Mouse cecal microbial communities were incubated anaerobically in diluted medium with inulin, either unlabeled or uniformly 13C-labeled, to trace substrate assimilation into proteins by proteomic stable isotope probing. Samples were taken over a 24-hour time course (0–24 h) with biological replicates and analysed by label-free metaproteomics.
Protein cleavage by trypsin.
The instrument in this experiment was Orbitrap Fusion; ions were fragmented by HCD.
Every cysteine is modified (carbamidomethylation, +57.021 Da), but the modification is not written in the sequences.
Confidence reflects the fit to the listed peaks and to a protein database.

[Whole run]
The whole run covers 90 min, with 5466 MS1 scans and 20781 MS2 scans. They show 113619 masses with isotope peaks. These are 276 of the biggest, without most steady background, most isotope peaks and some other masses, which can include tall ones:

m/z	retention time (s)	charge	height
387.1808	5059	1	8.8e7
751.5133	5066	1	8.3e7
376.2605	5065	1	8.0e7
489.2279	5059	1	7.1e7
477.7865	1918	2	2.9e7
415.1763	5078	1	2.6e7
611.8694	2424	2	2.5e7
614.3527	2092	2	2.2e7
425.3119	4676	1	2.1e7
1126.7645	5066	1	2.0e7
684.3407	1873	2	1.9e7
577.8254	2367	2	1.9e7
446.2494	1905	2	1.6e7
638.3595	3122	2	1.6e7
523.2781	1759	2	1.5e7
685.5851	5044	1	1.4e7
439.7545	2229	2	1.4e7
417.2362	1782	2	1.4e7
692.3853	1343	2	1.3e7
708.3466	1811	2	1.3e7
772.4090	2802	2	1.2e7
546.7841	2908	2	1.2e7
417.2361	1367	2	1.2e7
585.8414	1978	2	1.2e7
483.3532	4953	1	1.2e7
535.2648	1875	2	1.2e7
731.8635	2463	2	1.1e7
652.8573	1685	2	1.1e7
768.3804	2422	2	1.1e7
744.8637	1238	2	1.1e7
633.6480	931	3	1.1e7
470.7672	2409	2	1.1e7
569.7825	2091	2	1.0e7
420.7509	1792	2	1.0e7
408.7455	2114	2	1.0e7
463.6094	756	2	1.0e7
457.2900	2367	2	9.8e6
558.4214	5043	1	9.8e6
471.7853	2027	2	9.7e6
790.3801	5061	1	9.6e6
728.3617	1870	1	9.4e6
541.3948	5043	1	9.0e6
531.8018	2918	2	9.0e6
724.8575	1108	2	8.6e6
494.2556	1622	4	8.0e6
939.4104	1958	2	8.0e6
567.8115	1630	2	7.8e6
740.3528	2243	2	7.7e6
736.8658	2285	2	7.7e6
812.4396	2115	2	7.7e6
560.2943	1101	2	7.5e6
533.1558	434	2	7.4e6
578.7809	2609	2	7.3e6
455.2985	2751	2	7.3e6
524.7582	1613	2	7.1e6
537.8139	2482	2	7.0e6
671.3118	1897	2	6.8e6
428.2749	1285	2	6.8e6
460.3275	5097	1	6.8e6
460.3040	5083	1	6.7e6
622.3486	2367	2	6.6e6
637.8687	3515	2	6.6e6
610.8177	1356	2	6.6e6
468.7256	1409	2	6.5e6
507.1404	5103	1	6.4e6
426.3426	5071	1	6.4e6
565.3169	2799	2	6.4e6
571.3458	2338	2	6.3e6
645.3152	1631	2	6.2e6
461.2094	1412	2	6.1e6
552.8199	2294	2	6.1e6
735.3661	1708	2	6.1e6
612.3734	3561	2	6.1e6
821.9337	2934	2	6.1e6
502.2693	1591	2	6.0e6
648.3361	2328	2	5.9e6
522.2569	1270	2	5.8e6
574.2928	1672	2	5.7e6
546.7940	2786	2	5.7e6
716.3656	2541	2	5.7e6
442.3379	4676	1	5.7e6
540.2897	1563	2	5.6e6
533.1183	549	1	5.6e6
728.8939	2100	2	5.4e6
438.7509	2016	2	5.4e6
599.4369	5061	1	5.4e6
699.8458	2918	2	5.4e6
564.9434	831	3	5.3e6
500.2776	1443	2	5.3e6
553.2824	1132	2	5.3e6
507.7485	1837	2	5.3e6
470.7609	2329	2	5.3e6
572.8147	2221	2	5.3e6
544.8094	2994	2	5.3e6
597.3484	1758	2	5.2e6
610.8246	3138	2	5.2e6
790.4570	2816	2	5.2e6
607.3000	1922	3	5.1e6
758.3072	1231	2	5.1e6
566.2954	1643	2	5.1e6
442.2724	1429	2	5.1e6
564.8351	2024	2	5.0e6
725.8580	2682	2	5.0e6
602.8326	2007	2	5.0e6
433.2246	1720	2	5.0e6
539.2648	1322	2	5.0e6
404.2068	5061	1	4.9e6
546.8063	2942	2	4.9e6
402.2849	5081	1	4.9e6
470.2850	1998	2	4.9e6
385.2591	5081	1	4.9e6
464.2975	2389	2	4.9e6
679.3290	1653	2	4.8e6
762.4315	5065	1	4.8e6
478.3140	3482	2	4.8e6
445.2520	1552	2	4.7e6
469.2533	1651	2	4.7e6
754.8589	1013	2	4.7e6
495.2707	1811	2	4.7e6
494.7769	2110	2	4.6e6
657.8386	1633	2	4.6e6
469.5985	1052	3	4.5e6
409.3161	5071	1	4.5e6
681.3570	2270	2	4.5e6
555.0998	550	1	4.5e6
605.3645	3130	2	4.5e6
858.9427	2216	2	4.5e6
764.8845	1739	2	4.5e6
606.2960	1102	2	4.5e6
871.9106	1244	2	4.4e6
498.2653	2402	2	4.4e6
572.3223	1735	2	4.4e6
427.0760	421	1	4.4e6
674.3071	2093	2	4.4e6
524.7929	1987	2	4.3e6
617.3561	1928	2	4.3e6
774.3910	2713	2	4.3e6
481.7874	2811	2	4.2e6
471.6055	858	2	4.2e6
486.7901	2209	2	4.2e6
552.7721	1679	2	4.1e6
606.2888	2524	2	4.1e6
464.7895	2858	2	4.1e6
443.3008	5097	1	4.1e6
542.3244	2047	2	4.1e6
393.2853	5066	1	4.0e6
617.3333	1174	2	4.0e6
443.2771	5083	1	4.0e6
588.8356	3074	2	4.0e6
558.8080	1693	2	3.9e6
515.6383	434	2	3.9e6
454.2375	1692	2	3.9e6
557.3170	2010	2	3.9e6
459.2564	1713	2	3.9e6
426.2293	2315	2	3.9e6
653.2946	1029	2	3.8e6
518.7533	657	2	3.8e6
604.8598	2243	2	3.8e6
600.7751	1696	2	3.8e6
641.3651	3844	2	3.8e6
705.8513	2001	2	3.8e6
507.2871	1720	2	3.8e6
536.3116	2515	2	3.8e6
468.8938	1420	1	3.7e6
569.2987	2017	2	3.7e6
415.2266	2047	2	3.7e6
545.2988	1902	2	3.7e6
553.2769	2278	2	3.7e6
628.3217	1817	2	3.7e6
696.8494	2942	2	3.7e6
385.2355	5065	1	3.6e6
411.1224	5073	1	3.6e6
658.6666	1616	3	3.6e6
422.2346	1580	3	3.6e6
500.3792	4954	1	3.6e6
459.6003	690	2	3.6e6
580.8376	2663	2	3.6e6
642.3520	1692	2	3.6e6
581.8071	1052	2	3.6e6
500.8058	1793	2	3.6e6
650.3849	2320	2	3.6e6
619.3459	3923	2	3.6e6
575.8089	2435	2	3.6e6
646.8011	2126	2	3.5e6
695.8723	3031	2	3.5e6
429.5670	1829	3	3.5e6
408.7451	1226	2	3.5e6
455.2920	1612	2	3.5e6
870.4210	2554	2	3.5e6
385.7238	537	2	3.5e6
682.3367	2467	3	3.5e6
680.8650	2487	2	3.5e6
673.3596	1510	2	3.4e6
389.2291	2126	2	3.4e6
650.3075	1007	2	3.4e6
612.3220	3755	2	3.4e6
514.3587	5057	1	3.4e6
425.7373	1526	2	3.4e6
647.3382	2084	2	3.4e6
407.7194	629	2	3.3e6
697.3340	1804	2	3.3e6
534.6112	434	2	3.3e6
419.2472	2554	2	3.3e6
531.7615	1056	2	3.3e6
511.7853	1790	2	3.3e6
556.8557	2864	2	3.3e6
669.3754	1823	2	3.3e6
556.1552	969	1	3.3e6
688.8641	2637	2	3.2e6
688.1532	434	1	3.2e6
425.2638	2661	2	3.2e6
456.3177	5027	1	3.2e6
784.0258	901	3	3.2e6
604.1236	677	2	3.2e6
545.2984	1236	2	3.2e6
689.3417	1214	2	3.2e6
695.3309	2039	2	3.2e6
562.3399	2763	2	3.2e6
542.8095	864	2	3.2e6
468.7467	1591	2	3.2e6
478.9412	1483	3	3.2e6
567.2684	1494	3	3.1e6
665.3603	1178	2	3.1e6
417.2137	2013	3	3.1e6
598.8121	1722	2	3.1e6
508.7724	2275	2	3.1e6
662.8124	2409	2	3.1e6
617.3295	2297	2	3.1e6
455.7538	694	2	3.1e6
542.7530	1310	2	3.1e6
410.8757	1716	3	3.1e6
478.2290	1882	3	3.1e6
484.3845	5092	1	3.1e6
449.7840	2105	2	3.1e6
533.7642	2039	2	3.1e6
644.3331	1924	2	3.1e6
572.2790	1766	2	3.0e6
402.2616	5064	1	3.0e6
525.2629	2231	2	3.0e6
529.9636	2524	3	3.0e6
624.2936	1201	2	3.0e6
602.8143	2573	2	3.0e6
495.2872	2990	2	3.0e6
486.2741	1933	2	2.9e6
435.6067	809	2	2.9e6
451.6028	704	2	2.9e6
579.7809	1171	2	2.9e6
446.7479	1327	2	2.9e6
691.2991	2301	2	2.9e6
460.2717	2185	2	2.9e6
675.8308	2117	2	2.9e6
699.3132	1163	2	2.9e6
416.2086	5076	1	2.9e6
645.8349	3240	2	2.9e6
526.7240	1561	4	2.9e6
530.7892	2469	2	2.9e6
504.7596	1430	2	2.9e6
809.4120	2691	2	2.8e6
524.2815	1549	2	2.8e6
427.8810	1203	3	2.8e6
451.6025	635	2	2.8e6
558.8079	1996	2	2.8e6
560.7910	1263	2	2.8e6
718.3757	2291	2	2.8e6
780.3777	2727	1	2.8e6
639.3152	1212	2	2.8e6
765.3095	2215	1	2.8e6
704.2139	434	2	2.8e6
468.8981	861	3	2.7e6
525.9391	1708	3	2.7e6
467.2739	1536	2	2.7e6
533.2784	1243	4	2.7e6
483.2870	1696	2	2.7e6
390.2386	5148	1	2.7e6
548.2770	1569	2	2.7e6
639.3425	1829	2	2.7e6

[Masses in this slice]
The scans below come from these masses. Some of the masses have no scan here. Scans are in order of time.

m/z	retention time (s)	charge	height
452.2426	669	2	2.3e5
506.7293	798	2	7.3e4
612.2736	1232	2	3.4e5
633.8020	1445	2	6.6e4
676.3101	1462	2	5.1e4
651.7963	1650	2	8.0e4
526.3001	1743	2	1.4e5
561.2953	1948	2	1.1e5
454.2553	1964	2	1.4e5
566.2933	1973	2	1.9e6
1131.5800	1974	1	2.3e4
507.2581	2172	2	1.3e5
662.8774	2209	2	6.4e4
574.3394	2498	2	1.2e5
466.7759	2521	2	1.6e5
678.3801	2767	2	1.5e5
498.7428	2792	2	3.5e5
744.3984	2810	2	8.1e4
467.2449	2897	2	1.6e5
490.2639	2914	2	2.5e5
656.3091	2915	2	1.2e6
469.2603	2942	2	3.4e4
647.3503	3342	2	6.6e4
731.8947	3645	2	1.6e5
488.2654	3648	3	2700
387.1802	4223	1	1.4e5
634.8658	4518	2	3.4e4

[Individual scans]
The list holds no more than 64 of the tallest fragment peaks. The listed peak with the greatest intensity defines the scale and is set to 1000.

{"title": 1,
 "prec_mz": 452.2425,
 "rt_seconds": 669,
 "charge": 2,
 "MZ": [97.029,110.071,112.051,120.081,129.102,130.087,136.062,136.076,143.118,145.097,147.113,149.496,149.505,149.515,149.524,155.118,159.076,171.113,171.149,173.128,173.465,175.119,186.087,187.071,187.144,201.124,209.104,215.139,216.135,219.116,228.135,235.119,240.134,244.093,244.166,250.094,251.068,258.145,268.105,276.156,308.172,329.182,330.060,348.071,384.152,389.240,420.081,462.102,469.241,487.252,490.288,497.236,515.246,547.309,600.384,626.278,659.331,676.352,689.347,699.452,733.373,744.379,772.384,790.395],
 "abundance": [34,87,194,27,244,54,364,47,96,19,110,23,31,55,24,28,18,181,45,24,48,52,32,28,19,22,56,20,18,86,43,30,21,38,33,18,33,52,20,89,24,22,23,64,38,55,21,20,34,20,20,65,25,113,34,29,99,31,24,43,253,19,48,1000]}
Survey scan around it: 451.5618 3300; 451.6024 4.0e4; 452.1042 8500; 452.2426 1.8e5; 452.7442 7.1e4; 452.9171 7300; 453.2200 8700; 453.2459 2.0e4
Marked peaks:
y1+ +K	147.113
y2+ +E	276.156
y3+ +I	389.240
y4+ +T	490.288
y5+ +G	547.309
y6+ +E	676.352
y7+ +G	733.373
y8+ +G	790.395
b2+ +LG	171.113
b3+ +G	228.135
b6+ +EGT	515.246
y1-H2O+	129.102
y1-NH3+	130.087
y2-H2O+	258.145
y6-NH3+	659.331
y8-H2O+	772.384
b6-H2O+	497.236
a2+	143.118
a6+	487.252
int. GT	159.076
int. GE	187.071
int. TI-CO	187.144
int. TI	215.139
int. GGE	244.093
Best candidate: LGGEGTIEK
Confidence: very strong, 99%

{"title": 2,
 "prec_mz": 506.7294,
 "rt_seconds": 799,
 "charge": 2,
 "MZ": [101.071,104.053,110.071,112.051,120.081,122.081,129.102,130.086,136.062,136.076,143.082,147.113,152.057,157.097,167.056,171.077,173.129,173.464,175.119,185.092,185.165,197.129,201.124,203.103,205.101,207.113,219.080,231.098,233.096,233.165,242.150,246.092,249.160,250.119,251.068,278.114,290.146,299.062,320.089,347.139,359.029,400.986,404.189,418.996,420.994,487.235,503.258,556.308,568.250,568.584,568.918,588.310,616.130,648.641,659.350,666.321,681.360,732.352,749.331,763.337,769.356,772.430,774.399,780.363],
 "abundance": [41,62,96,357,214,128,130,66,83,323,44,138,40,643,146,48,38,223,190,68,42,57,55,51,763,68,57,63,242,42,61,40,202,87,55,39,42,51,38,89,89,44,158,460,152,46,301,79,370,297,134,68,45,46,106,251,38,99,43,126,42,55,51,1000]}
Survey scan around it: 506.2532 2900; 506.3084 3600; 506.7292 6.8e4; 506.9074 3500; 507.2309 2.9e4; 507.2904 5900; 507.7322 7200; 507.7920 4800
Marked peaks:
y1+ +R	175.119
y2+ +D	290.146
y3+ +N	404.189
y4+ +V	503.258
y5+ +Y	666.321
y6+ +N	780.363
b2+ +TM	233.096
b3+ +N	347.139
y6-NH3+	763.337
a2+	205.101
immonium M	104.053
immonium Y	136.076
Best candidate: TMNYVNDR
Confidence: very strong, 99%

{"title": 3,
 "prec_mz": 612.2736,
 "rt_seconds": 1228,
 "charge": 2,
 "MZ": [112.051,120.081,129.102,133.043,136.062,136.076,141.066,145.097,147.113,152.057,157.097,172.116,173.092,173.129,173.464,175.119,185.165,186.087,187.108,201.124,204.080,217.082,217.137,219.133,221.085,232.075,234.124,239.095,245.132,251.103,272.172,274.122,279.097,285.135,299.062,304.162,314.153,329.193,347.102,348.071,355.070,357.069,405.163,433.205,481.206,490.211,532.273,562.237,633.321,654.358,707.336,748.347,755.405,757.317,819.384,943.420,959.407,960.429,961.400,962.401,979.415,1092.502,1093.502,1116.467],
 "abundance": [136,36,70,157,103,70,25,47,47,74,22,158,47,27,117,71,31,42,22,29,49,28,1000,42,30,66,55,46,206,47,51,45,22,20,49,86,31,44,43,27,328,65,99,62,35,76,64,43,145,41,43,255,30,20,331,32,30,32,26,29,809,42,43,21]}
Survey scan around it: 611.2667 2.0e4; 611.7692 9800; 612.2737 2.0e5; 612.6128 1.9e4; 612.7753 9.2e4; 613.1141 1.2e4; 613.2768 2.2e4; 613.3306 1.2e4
Marked peaks:
y1+ +R	175.119
y2+ +E	304.162
y3+ +E	433.205
y4+ +V	532.273
y5+ +T	633.321
y6+ +D	748.347
y7+ +A	819.384
y8+ +C	979.415
y8++	490.211
y9+ +I	1092.502
b2+ +MI	245.132
b3+ +C	405.163
y8-H2O+	961.400
y8-H2O++	481.206
a2+	217.137
int. TV-CO	173.129
int. TV	201.124
int. CA-CO	204.080
int. DT	217.082
int. CA	232.075
int. IC	274.122
int. CAD	347.102
immonium C(cam)	133.043
y8-H2O+ isotope	962.401
y9+ isotope	1093.502
Best candidate: MICADTVEER
Confidence: very strong, 99%

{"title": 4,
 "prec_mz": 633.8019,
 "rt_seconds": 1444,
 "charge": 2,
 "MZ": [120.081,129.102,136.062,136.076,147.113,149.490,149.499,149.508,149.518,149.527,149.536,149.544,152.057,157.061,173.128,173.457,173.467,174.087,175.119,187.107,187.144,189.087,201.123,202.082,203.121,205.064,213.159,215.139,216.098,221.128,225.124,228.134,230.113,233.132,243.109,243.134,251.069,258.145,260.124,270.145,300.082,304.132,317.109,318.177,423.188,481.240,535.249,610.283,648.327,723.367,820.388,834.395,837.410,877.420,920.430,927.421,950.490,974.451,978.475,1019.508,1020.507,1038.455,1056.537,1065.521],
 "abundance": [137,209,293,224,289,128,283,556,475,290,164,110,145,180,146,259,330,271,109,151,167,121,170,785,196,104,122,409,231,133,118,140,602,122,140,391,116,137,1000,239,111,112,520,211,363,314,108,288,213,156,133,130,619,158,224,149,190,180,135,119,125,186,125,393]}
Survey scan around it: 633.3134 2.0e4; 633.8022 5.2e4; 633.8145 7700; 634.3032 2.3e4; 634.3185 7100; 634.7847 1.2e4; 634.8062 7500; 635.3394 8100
Marked peaks:
y1+ +K	147.113
y3+ +NG	318.177
y4+ +Y	481.240
y5+ +E	610.283
y6+ +L	723.367
y7+ +N	837.410
y8+ +I	950.490
y9+ +D	1065.521
b2+ +NS	202.082
b3+ +D	317.109
y1-H2O+	129.102
y2-NH3+	187.107
y7-NH3+	820.388
b3-NH3+	300.082
a2+	174.087
immonium Y	136.076
Best candidate: NSDINLEYNGK
Confidence: very strong, 99%

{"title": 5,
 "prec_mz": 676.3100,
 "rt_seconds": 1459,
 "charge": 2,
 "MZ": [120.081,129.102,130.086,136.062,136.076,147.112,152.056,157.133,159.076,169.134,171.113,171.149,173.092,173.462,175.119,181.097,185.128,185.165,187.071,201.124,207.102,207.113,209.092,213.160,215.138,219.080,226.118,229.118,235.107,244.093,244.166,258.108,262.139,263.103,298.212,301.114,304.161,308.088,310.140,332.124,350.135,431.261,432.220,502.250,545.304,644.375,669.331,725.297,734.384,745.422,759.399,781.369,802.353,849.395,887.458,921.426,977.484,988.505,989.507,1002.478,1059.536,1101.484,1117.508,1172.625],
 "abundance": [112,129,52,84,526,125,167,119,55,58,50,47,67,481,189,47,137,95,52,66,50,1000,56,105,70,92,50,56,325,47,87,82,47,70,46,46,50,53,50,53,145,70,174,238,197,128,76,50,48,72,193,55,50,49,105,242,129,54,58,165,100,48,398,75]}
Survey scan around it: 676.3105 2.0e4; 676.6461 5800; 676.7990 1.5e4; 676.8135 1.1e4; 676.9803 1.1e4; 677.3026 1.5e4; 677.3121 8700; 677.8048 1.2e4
Marked peaks:
y1+ +R	175.119
y2+ +E	304.161
y3+ +Q	432.220
y4+ +I	545.304
y5+ +V	644.375
y6+ +D	759.399
y7+ +Q	887.458
y8+ +D	1002.478
y9+ +D	1117.508
b2+ +AY	235.107
b3+ +D	350.135
b3-H2O+	332.124
a2+	207.113
int. VI-CO	185.165
int. VI	213.160
int. DQ	244.093
int. QE	258.108
immonium Y	136.076
Best candidate: AYDDQDVIQER
Confidence: very strong, 99%

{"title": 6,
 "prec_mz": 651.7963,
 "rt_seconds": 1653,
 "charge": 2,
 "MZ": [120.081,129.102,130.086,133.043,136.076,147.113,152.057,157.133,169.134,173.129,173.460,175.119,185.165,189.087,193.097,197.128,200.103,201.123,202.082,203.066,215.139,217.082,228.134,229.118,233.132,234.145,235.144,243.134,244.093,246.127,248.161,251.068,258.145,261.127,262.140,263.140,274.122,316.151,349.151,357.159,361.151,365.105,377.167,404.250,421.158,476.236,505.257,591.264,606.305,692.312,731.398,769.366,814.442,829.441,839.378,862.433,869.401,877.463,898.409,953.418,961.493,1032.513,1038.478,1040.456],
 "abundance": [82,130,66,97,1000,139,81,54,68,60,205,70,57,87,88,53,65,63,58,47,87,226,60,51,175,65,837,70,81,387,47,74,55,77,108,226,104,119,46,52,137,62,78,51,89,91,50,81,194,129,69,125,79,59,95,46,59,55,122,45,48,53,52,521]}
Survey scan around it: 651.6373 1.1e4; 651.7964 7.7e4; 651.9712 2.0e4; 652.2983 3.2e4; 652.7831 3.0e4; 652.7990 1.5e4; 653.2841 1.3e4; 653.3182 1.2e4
Marked peaks:
y1+ +K	147.113
y2+ +D	262.140
y3+ +D	377.167
y4+ +V	476.236
y5+ +D	591.264
y6+ +T	692.312
y7+ +F	839.378
y8+ +N	953.418
y9+ +S	1040.456
b2+ +YV	263.140
y1-H2O+	129.102
y1-NH3+	130.086
a2+	235.144
int. TD-CO	189.087
int. SN	202.082
int. TD	217.082
int. TDV	316.151
int. SNF	349.151
immonium F	120.081
immonium Y	136.076
Best candidate: YVSNFTDVDDK
Confidence: very strong, 99%

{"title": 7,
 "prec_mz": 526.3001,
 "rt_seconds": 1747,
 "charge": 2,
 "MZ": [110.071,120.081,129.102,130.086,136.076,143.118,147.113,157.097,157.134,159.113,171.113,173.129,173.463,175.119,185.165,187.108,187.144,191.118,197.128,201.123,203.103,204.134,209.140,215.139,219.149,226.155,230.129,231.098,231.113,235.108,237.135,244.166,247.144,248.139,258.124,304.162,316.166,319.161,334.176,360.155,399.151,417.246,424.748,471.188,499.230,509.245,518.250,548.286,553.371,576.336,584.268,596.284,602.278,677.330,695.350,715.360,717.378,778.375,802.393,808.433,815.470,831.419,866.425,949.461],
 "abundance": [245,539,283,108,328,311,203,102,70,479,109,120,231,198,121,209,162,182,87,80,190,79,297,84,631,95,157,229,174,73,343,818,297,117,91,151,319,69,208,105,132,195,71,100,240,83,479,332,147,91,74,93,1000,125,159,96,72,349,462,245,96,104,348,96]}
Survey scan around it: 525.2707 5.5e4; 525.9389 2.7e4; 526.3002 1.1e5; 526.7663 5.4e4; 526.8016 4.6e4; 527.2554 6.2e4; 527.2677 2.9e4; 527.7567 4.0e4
Marked peaks:
y1+ +K	147.113
y2+ +P	244.166
y5+ +PVI	553.371
y7+ +FD	815.470
b2+ +HV	237.135
b4+ +FD	499.230
b5+ +P	596.284
b6+ +V	695.350
b7+ +I	808.433
y1-H2O+	129.102
y1-NH3+	130.086
y2-H2O+	226.155
a2+	209.140
int. FDP	360.155
immonium H	110.071
immonium F	120.081
Best candidate: HVFDPVIPK
Confidence: very strong, 99%

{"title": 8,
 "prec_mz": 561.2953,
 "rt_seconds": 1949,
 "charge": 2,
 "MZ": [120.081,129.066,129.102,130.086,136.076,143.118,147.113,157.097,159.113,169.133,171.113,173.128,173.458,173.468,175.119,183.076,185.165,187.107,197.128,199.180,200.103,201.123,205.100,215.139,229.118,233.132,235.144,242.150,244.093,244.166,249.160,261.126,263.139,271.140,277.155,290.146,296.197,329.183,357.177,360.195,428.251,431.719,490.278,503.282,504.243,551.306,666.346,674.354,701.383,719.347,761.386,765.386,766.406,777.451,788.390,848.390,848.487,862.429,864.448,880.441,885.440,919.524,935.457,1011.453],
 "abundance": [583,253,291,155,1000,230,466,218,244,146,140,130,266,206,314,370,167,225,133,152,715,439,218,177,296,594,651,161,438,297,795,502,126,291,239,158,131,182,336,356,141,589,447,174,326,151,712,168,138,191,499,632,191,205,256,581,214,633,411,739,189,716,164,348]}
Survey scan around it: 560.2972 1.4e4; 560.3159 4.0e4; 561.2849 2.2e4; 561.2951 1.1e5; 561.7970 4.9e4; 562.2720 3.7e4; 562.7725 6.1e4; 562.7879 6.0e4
Marked peaks:
y1+ +K	147.113
y4+ +EQV	503.282
y5+ +Y	666.346
y7+ +DV	880.441
b2+ +AG	129.066
b3+ +L	242.150
b4+ +D	357.177
y1-H2O+	129.102
y1-NH3+	130.086
y7-H2O+	862.429
y7-H2O++	431.719
a4+	329.183
immonium Y	136.076
Best candidate: AGLDVYEQVK
Confidence: very strong, 99%

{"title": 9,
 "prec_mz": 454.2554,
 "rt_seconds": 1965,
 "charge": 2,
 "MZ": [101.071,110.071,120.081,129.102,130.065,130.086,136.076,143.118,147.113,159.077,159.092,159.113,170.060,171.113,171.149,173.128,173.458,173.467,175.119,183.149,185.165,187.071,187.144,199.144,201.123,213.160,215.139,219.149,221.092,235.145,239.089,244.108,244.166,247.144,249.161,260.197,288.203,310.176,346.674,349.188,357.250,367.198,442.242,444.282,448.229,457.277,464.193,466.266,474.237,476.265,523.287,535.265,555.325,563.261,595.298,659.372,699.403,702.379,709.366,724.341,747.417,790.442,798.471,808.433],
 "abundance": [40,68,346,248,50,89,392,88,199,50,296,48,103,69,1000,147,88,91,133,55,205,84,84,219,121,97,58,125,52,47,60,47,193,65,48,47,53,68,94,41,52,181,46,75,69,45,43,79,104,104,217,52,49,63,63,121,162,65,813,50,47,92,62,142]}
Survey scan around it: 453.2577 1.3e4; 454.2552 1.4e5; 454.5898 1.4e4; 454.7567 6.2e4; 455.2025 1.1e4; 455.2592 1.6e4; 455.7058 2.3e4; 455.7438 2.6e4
Marked peaks:
y1+ +K	147.113
y2+ +Y	310.176
y3+ +G	367.198
y4+ +V	466.266
y5+ +G	523.287
y6+ +W	709.366
y7+ +V	808.433
b2+ +VV	199.144
b4+ +WG	442.242
y1-H2O+	129.102
y1-NH3+	130.086
y3-H2O+	349.188
y6-NH3++	346.674
a2+	171.149
int. GY	221.092
int. WG	244.108
immonium Y	136.076
immonium W	159.092
Best candidate: VVWGVGYK
Confidence: very strong, 99%

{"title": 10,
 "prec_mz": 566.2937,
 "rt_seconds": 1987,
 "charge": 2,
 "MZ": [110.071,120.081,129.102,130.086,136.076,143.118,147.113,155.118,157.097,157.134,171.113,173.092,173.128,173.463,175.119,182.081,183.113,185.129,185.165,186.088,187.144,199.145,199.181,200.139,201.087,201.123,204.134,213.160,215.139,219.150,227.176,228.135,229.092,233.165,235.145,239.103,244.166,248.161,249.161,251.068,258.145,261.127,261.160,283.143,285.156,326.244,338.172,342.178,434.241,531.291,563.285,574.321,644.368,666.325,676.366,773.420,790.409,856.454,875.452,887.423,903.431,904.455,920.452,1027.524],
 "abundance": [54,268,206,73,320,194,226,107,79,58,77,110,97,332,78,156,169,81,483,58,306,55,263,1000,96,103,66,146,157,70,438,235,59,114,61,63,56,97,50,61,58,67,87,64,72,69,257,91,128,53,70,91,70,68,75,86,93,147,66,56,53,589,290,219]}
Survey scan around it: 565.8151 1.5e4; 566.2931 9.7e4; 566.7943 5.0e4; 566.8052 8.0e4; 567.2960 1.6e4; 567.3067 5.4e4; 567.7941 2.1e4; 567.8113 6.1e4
Marked peaks:
y1+ +K	147.113
y2+ +T	248.161
y3+ +W	434.241
y4+ +E	563.285
y5+ +L	676.366
y6+ +N	790.409
y7+ +N	904.455
b2+ +NI	228.135
b3+ +N	342.178
y1-H2O+	129.102
y1-NH3+	130.086
y7-NH3+	887.423
a2+	200.139
Best candidate: NINNLEWTK
Confidence: very strong, 99%

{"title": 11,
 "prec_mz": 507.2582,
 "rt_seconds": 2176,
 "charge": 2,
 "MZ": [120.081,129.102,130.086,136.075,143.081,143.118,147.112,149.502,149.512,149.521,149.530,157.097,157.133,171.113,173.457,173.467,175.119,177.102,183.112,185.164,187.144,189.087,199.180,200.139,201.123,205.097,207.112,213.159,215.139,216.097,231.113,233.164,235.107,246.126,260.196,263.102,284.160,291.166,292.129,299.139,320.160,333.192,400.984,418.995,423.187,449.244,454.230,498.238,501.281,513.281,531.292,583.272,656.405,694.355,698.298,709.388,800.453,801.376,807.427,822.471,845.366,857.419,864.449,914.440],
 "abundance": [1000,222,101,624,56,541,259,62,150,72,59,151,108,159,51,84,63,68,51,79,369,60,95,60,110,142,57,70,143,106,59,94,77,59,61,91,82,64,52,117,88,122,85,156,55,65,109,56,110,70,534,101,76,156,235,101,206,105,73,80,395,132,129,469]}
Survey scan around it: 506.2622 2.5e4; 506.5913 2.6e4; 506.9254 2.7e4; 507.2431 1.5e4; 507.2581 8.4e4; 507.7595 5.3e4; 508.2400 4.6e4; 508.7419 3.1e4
Marked peaks:
y1+ +K	147.112
y2+ +W	333.192
y4+ +PT	531.292
y5+ +Y	694.355
y6+ +Y	857.419
y7+ +G	914.440
b2+ +VG	157.097
b3+ +Y	320.160
y1-NH3+	130.086
y4-H2O+	513.281
a2+	129.102
immonium Y	136.075
Best candidate: VGYYPTWK
Confidence: very strong, 99%

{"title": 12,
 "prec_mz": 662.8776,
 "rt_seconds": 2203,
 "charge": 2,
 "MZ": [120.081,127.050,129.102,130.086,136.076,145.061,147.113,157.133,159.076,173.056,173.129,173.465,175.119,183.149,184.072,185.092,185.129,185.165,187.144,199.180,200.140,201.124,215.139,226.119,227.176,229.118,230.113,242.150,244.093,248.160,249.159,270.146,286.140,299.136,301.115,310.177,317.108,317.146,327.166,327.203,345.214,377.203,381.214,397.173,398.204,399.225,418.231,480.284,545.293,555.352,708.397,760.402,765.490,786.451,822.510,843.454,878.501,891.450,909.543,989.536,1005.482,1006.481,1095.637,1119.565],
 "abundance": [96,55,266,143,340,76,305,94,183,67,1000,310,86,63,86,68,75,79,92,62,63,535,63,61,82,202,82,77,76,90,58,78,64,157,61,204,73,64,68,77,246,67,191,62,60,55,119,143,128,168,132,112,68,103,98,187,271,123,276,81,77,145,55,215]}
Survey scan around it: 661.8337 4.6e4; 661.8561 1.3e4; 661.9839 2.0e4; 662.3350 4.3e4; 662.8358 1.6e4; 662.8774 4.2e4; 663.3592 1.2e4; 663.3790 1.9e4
Marked peaks:
y1+ +K	147.113
y2+ +T	248.160
y3+ +P	345.214
y5+ +PL	555.352
y7+ +PI	765.490
y8+ +G	822.510
y9+ +S	909.543
y11+ +SV	1095.637
b2+ +TG	159.076
b3+ +A	230.113
b4+ +S	317.146
y1-H2O+	129.102
y1-NH3+	130.086
y3-H2O+	327.203
b4-H2O+	299.136
b5-H2O+	398.204
Best candidate: TGASVSGPIPLPTK
Confidence: very strong, 99%

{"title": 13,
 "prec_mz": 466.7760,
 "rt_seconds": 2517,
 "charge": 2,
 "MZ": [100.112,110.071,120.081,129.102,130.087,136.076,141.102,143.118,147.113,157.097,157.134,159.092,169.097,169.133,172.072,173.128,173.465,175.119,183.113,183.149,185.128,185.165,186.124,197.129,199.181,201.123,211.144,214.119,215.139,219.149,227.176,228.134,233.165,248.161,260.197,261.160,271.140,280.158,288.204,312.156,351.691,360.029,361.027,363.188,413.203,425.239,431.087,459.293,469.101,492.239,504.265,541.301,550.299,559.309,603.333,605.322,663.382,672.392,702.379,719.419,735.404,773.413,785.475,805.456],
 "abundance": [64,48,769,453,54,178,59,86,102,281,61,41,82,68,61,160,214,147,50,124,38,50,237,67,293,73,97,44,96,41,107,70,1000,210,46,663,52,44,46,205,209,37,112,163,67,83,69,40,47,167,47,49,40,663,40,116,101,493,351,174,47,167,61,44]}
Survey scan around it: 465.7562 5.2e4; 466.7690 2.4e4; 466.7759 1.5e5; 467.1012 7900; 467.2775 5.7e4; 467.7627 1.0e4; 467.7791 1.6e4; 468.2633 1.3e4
Marked peaks:
y1+ +K	147.113
y2+ +T	248.161
y3+ +D	363.188
y5+ +PV	559.309
y5++	280.158
y6+ +L	672.392
y7+ +L	785.475
b2+ +FL	261.160
y1-H2O+	129.102
y1-NH3+	130.087
y5-H2O+	541.301
a2+	233.165
int. PV-CO	169.133
int. LP-CO	183.149
int. PV	197.129
int. LL-CO	199.181
int. LP	211.144
int. LL	227.176
int. PVD	312.156
int. PVDT	413.203
int. LPVD	425.239
immonium F	120.081
Best candidate: FLLPVDTK
Confidence: very strong, 99%

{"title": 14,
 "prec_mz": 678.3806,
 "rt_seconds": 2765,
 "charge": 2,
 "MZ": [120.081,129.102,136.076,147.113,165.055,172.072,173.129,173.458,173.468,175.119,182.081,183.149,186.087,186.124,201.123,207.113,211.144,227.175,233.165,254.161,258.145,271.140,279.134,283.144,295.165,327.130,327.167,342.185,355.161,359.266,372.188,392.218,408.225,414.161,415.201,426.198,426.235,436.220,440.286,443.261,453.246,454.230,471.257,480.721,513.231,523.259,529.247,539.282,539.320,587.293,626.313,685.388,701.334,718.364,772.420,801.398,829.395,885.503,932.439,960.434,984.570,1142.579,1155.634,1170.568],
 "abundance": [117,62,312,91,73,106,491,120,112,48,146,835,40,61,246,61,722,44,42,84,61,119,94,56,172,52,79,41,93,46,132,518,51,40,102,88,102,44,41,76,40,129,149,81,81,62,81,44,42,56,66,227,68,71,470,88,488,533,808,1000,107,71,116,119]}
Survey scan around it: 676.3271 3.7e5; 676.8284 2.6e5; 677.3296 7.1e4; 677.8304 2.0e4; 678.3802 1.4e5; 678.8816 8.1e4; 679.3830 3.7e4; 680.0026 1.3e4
Marked peaks:
y1+ +K	147.113
y3+ +VI	359.266
y6+ +PND	685.388
y7+ +S	772.420
y8+ +I	885.503
y9+ +V	984.570
y11+ +GN	1155.634
b2+ +SL	201.123
b3+ +G	258.145
b4+ +N	372.188
b5+ +V	471.257
y1-H2O+	129.102
b4-NH3+	355.161
b5-H2O+	453.246
b5-NH3+	454.230
a2+	173.129
a5+	443.261
int. GNV	271.140
int. PND	327.130
int. SPND	414.161
int. PNDV	426.198
int. PNDVI	539.282
Best candidate: SLGNVISPNDVIK
Confidence: very strong, 99%

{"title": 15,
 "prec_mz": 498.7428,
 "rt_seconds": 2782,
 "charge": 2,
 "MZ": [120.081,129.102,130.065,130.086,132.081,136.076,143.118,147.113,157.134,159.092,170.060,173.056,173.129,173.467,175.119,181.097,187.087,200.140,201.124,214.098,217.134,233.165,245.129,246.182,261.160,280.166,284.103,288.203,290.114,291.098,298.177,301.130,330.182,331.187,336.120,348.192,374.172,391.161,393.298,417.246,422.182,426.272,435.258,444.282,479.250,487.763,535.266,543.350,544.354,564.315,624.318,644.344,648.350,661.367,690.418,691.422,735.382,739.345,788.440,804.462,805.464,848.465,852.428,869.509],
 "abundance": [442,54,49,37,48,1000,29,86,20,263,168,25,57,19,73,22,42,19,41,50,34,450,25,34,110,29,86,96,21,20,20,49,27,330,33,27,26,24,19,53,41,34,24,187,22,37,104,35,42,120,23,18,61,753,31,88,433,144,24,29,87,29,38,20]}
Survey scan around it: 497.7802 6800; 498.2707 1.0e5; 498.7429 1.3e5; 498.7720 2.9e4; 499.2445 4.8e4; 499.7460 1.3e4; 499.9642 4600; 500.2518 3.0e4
Marked peaks:
y1+ +R	175.119
y2+ +L	288.203
y3+ +E	417.246
y4+ +F	564.315
y5+ +P	661.367
y5++	331.187
b2+ +DG	173.056
b3+ +Y	336.120
y5-NH3+	644.344
int. PF-CO	217.134
int. PF	245.129
int. PFE	374.172
immonium F	120.081
immonium Y	136.076
Best candidate: DGYPFELR
Confidence: strong, 90%

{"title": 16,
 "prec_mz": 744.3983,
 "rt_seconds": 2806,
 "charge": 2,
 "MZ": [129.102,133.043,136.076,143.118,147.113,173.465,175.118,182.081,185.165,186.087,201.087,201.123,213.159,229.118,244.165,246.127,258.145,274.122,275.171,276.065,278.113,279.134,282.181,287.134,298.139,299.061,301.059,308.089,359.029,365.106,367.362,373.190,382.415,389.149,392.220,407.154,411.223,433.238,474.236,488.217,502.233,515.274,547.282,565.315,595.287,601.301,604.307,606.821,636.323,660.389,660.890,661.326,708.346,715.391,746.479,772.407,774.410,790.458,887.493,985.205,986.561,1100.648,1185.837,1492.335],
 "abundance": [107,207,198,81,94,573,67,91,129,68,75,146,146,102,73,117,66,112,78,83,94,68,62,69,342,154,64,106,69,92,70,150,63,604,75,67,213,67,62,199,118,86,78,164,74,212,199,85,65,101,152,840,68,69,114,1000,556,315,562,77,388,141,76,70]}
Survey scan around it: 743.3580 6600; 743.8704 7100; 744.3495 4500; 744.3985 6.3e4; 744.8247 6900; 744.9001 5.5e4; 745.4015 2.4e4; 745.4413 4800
Marked peaks:
y1+ +K	147.113
y2+ +Q	275.171
y4+ +GT	433.238
y5+ +N	547.282
y6+ +G	604.307
y7+ +G	661.326
y8+ +L	774.410
y9+ +I	887.493
y10+ +V	986.561
b2+ +LD	229.118
b3+ +C	389.149
b4+ +L	502.233
b5+ +V	601.301
y1-H2O+	129.102
y2-NH3+	258.145
a2+	201.123
a4+	474.236
int. GTQ	287.134
int. CLV	373.190
int. DCLV	488.217
immonium C(cam)	133.043
Best candidate: LDCLVILGGNGTQK
Confidence: weak, 50%
Other possibilities: LDCIVILGGNGTQK, weak, 50%
I/L variants: identical fragment masses.

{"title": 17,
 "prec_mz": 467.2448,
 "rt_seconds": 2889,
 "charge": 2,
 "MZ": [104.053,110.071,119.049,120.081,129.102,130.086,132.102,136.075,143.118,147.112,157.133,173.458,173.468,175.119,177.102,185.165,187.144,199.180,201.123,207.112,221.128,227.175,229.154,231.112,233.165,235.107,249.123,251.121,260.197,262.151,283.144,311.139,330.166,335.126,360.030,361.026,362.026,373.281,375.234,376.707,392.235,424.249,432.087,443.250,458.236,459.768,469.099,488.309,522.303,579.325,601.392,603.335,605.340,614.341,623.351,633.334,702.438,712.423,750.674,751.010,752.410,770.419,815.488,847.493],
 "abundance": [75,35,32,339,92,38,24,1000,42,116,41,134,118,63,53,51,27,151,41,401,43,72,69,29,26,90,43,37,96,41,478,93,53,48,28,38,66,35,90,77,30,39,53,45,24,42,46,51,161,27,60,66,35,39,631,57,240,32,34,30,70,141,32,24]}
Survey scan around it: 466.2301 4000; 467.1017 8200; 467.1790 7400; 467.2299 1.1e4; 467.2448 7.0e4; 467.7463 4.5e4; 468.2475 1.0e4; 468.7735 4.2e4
Marked peaks:
y1+ +R	175.119
y2+ +S	262.151
y3+ +L	375.234
y4+ +F	522.303
y5+ +T	623.351
y6+ +F	770.419
b2+ +YF	311.139
y5-H2O+	605.340
y6-H2O+	752.410
y6-H2O++	376.707
a2+	283.144
p-H2O++	458.236
int. LS	201.123
int. FT-CO	221.128
int. FT-H2O	231.112
int. FT	249.123
immonium F	120.081
immonium Y	136.075
Best candidate: YFTFLSR
Confidence: very strong, 98%

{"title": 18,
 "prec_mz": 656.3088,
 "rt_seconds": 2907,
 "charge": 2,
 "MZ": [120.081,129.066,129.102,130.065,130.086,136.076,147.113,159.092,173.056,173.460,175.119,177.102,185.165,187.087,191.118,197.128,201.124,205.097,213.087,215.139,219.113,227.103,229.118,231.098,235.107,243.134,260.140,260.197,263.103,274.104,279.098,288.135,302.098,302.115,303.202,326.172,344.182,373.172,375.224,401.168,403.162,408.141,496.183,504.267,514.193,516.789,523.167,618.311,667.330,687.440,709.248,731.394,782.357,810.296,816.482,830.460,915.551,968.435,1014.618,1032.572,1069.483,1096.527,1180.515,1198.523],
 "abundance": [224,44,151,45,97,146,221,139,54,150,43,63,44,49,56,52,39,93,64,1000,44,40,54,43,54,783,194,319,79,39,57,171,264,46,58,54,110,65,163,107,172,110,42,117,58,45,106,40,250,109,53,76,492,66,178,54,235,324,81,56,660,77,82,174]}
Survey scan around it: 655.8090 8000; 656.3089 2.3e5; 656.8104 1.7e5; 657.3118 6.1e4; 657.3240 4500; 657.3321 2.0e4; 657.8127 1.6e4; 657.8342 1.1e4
Marked peaks:
y1+ +K	147.113
y2+ +L	260.197
y3+ +D	375.224
y4+ +E	504.267
y5+ +Y	667.330
y6+ +D	782.357
y7+ +W	968.435
y8+ +T	1069.483
y9+ +E	1198.523
b2+ +IE	243.134
b3+ +T	344.182
y1-H2O+	129.102
y1-NH3+	130.086
y9-H2O+	1180.515
b3-H2O+	326.172
a2+	215.139
int. DL-CO	201.124
int. ET-H2O	213.087
int. DL	229.118
int. ET	231.098
int. TW-CO	260.140
int. DY	279.098
int. TW	288.135
int. WD	302.115
int. TWD	403.162
int. DYE	408.141
int. DYED	523.167
immonium Y	136.076
immonium W	159.092
Best candidate: IETWDYEDLK
Confidence: very strong, 99%

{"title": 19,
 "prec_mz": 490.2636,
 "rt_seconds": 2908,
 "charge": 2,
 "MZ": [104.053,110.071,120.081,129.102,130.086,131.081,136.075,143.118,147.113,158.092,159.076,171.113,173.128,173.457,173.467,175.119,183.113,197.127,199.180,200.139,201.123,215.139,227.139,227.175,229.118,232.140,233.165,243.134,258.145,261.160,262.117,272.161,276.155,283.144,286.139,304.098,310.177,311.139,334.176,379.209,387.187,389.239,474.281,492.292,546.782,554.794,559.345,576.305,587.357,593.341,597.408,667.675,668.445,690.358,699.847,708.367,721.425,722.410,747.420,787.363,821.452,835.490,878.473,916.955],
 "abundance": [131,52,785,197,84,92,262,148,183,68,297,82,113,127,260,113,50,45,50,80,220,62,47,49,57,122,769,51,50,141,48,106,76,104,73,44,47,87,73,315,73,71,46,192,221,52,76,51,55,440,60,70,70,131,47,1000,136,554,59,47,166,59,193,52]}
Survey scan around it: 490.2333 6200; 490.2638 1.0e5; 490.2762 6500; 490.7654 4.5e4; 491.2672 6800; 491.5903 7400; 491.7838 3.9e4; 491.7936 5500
Marked peaks:
y1+ +R	175.119
y2+ +G	232.140
y3+ +F	379.209
y4+ +L	492.292
y5+ +T	593.341
y6+ +D	708.367
y7+ +I	821.452
y8+ +G	878.473
b2+ +TG	159.076
b3+ +I	272.161
b4+ +D	387.187
y1-NH3+	158.092
y4-H2O+	474.281
y6-H2O+	690.358
a2+	131.081
int. GI-CO	143.118
int. GI	171.113
int. TL-H2O	197.127
int. ID-CO	201.123
int. TL	215.139
int. ID	229.118
int. LF-CO	233.165
int. LF	261.160
int. GID	286.139
immonium F	120.081
Best candidate: TGIDTLFGR
Confidence: very strong, 99%

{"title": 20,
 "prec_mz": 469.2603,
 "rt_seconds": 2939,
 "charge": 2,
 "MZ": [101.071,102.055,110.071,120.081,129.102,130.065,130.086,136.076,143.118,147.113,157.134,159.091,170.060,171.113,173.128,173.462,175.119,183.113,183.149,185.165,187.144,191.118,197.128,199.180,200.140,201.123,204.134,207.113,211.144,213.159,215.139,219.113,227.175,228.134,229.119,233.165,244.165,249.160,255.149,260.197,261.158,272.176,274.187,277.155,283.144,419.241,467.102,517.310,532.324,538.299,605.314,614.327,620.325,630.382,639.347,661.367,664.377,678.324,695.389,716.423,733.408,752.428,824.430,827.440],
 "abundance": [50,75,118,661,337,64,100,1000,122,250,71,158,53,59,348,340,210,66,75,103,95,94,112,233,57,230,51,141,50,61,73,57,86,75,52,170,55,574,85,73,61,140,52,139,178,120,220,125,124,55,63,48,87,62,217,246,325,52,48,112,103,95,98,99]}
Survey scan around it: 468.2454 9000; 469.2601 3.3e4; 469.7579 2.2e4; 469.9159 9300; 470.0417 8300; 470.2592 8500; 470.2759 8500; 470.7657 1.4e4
Marked peaks:
y1+ +R	175.119
y3+ +FP	419.241
y4+ +I	532.324
y5+ +Q[+0.9840]	661.367
y6+ +Y	824.430
b2+ +LY	277.155
y2-NH3+	255.149
a2+	249.160
immonium F	120.081
immonium Y	136.076
Best candidate: LYQ[+0.9840]IFPR
Confidence: weak, 45%
Other possibilities: IYQ[+0.9840]IFPR, weak, 45%
I/L variants: identical fragment masses.

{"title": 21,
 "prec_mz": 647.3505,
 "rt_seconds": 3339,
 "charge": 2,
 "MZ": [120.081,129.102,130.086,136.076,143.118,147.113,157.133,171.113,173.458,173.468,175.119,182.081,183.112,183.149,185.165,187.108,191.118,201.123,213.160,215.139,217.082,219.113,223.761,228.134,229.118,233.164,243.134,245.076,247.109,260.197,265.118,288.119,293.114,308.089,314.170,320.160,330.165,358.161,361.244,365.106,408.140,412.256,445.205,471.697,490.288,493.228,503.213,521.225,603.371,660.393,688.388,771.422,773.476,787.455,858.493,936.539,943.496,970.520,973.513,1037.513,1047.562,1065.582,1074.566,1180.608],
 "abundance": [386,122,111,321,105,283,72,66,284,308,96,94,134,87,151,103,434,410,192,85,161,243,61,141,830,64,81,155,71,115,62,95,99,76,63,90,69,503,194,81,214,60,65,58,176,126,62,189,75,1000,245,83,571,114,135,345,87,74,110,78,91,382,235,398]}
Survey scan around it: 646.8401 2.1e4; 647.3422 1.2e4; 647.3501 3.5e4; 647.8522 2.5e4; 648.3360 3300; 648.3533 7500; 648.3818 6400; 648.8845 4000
Marked peaks:
y1+ +K	147.113
y2+ +L	260.197
y3+ +T	361.244
y4+ +E	490.288
y5+ +L	603.371
y6+ +G	660.393
y7+ +L	773.476
y8+ +Y	936.539
y9+ +E	1065.582
y10+ +D	1180.608
b2+ +ID	229.118
b3+ +E	358.161
b4+ +Y	521.225
y1-H2O+	129.102
y1-NH3+	130.086
y9-H2O+	1047.562
b4-H2O+	503.213
a2+	201.123
a3+	330.165
a4+	493.228
int. LG-CO	143.118
int. LG	171.113
int. TL	215.139
int. DE-CO	217.082
int. LE	243.134
int. DE	245.076
int. EY-CO	265.118
int. EY	293.114
int. DEY	408.140
immonium Y	136.076
Best candidate: IDEYLGLETLK
Confidence: very strong, 99%

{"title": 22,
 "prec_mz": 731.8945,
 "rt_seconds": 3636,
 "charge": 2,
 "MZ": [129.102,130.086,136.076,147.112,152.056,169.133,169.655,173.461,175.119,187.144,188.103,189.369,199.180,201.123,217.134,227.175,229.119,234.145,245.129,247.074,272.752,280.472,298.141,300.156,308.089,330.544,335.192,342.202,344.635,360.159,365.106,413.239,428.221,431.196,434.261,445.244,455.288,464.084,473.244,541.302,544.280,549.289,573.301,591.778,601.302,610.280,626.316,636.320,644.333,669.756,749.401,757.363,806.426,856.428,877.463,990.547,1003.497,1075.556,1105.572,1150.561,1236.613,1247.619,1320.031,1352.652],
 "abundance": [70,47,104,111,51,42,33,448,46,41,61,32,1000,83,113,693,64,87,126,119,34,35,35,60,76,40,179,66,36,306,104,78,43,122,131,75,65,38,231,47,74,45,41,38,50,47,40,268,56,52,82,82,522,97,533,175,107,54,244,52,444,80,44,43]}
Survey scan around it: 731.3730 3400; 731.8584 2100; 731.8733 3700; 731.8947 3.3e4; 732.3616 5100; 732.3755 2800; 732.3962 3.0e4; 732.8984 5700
Marked peaks:
y1+ +K	147.112
y2+ +S	234.145
y3+ +T	335.192
y4+ +V	434.261
y5+ +D	549.289
y6+ +S	636.320
y7+ +I	749.401
y8+ +G	806.426
y9+ +A	877.463
y10+ +L	990.547
y11+ +D	1105.572
y12+ +M	1236.613
b2+ +II	227.175
b4+ +MD	473.244
y1-H2O+	129.102
y1-NH3+	130.086
y11-H2O++	544.280
a2+	199.180
a4+	445.244
int. IS	201.123
int. DL	229.119
int. MD	247.074
int. DLA	300.156
int. IMD	360.159
int. MDLA	431.196
Best candidate: IIMDLAGISDVTSK
Confidence: very strong, 99%

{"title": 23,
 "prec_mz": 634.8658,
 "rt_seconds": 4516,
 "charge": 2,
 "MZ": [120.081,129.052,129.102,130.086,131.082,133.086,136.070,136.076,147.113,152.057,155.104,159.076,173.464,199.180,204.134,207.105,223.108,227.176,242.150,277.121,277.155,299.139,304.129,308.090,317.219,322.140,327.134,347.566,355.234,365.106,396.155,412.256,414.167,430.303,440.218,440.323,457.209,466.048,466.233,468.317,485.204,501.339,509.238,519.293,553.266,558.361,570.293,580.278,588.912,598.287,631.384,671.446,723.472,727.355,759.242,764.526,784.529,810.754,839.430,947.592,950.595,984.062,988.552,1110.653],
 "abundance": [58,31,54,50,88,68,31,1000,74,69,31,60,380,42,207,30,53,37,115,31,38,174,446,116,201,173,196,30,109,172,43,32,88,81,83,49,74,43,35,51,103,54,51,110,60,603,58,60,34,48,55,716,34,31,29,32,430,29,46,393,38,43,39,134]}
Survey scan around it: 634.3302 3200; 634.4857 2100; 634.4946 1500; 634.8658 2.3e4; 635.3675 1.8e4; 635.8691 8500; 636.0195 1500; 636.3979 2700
Marked peaks:
y1+ +K	147.113
y2+ +G	204.134
y3+ +L	317.219
y4+ +L	430.303
y5+ +A	501.339
y6+ +G	558.361
y7+ +L	671.446
y8+ +L	784.529
y9+ +Y	947.592
y10+ +Y	1110.653
b2+ +AS	159.076
b3+ +Y	322.140
b4+ +Y	485.204
b5+ +L	598.287
b8+ +LGA	839.430
y1-H2O+	129.102
y1-NH3+	130.086
b3-H2O+	304.129
b5-H2O+	580.278
a2+	131.082
a4+	457.209
a5+	570.293
int. LL-CO	199.180
int. LL	227.176
int. LGA	242.150
int. YL	277.155
int. YY-CO	299.139
int. YY	327.134
int. LLGA	355.234
int. SYY-H2O	396.155
int. SYY	414.167
int. YYL	440.218
immonium Y	136.076
Best candidate: ASYYLLGALLGK
Confidence: very strong, 99%

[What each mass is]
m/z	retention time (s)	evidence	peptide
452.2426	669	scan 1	LGGEGTIEK
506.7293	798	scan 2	TMNYVNDR
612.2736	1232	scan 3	MICADTVEER
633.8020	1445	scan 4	NSDINLEYNGK
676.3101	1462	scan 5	AYDDQDVIQER
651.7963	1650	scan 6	YVSNFTDVDDK
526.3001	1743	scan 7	HVFDPVIPK
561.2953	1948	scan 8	AGLDVYEQVK
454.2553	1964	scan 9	VVWGVGYK
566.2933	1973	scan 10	NINNLEWTK
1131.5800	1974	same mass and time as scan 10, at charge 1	NINNLEWTK
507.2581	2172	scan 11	VGYYPTWK
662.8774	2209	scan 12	TGASVSGPIPLPTK
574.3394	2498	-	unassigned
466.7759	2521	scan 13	FLLPVDTK
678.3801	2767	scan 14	SLGNVISPNDVIK
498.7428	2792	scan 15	DGYPFELR
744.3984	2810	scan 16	LDCLVILGGNGTQK (I or L uncertain)
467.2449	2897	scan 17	YFTFLSR
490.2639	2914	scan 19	TGIDTLFGR
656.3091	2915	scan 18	IETWDYEDLK
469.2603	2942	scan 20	LYQ[+0.9840]IFPR (I or L uncertain)
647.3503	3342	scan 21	IDEYLGLETLK
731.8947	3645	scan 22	IIMDLAGISDVTSK
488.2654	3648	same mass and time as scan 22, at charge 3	IIMDLAGISDVTSK
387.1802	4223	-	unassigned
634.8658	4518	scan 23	ASYYLLGALLGK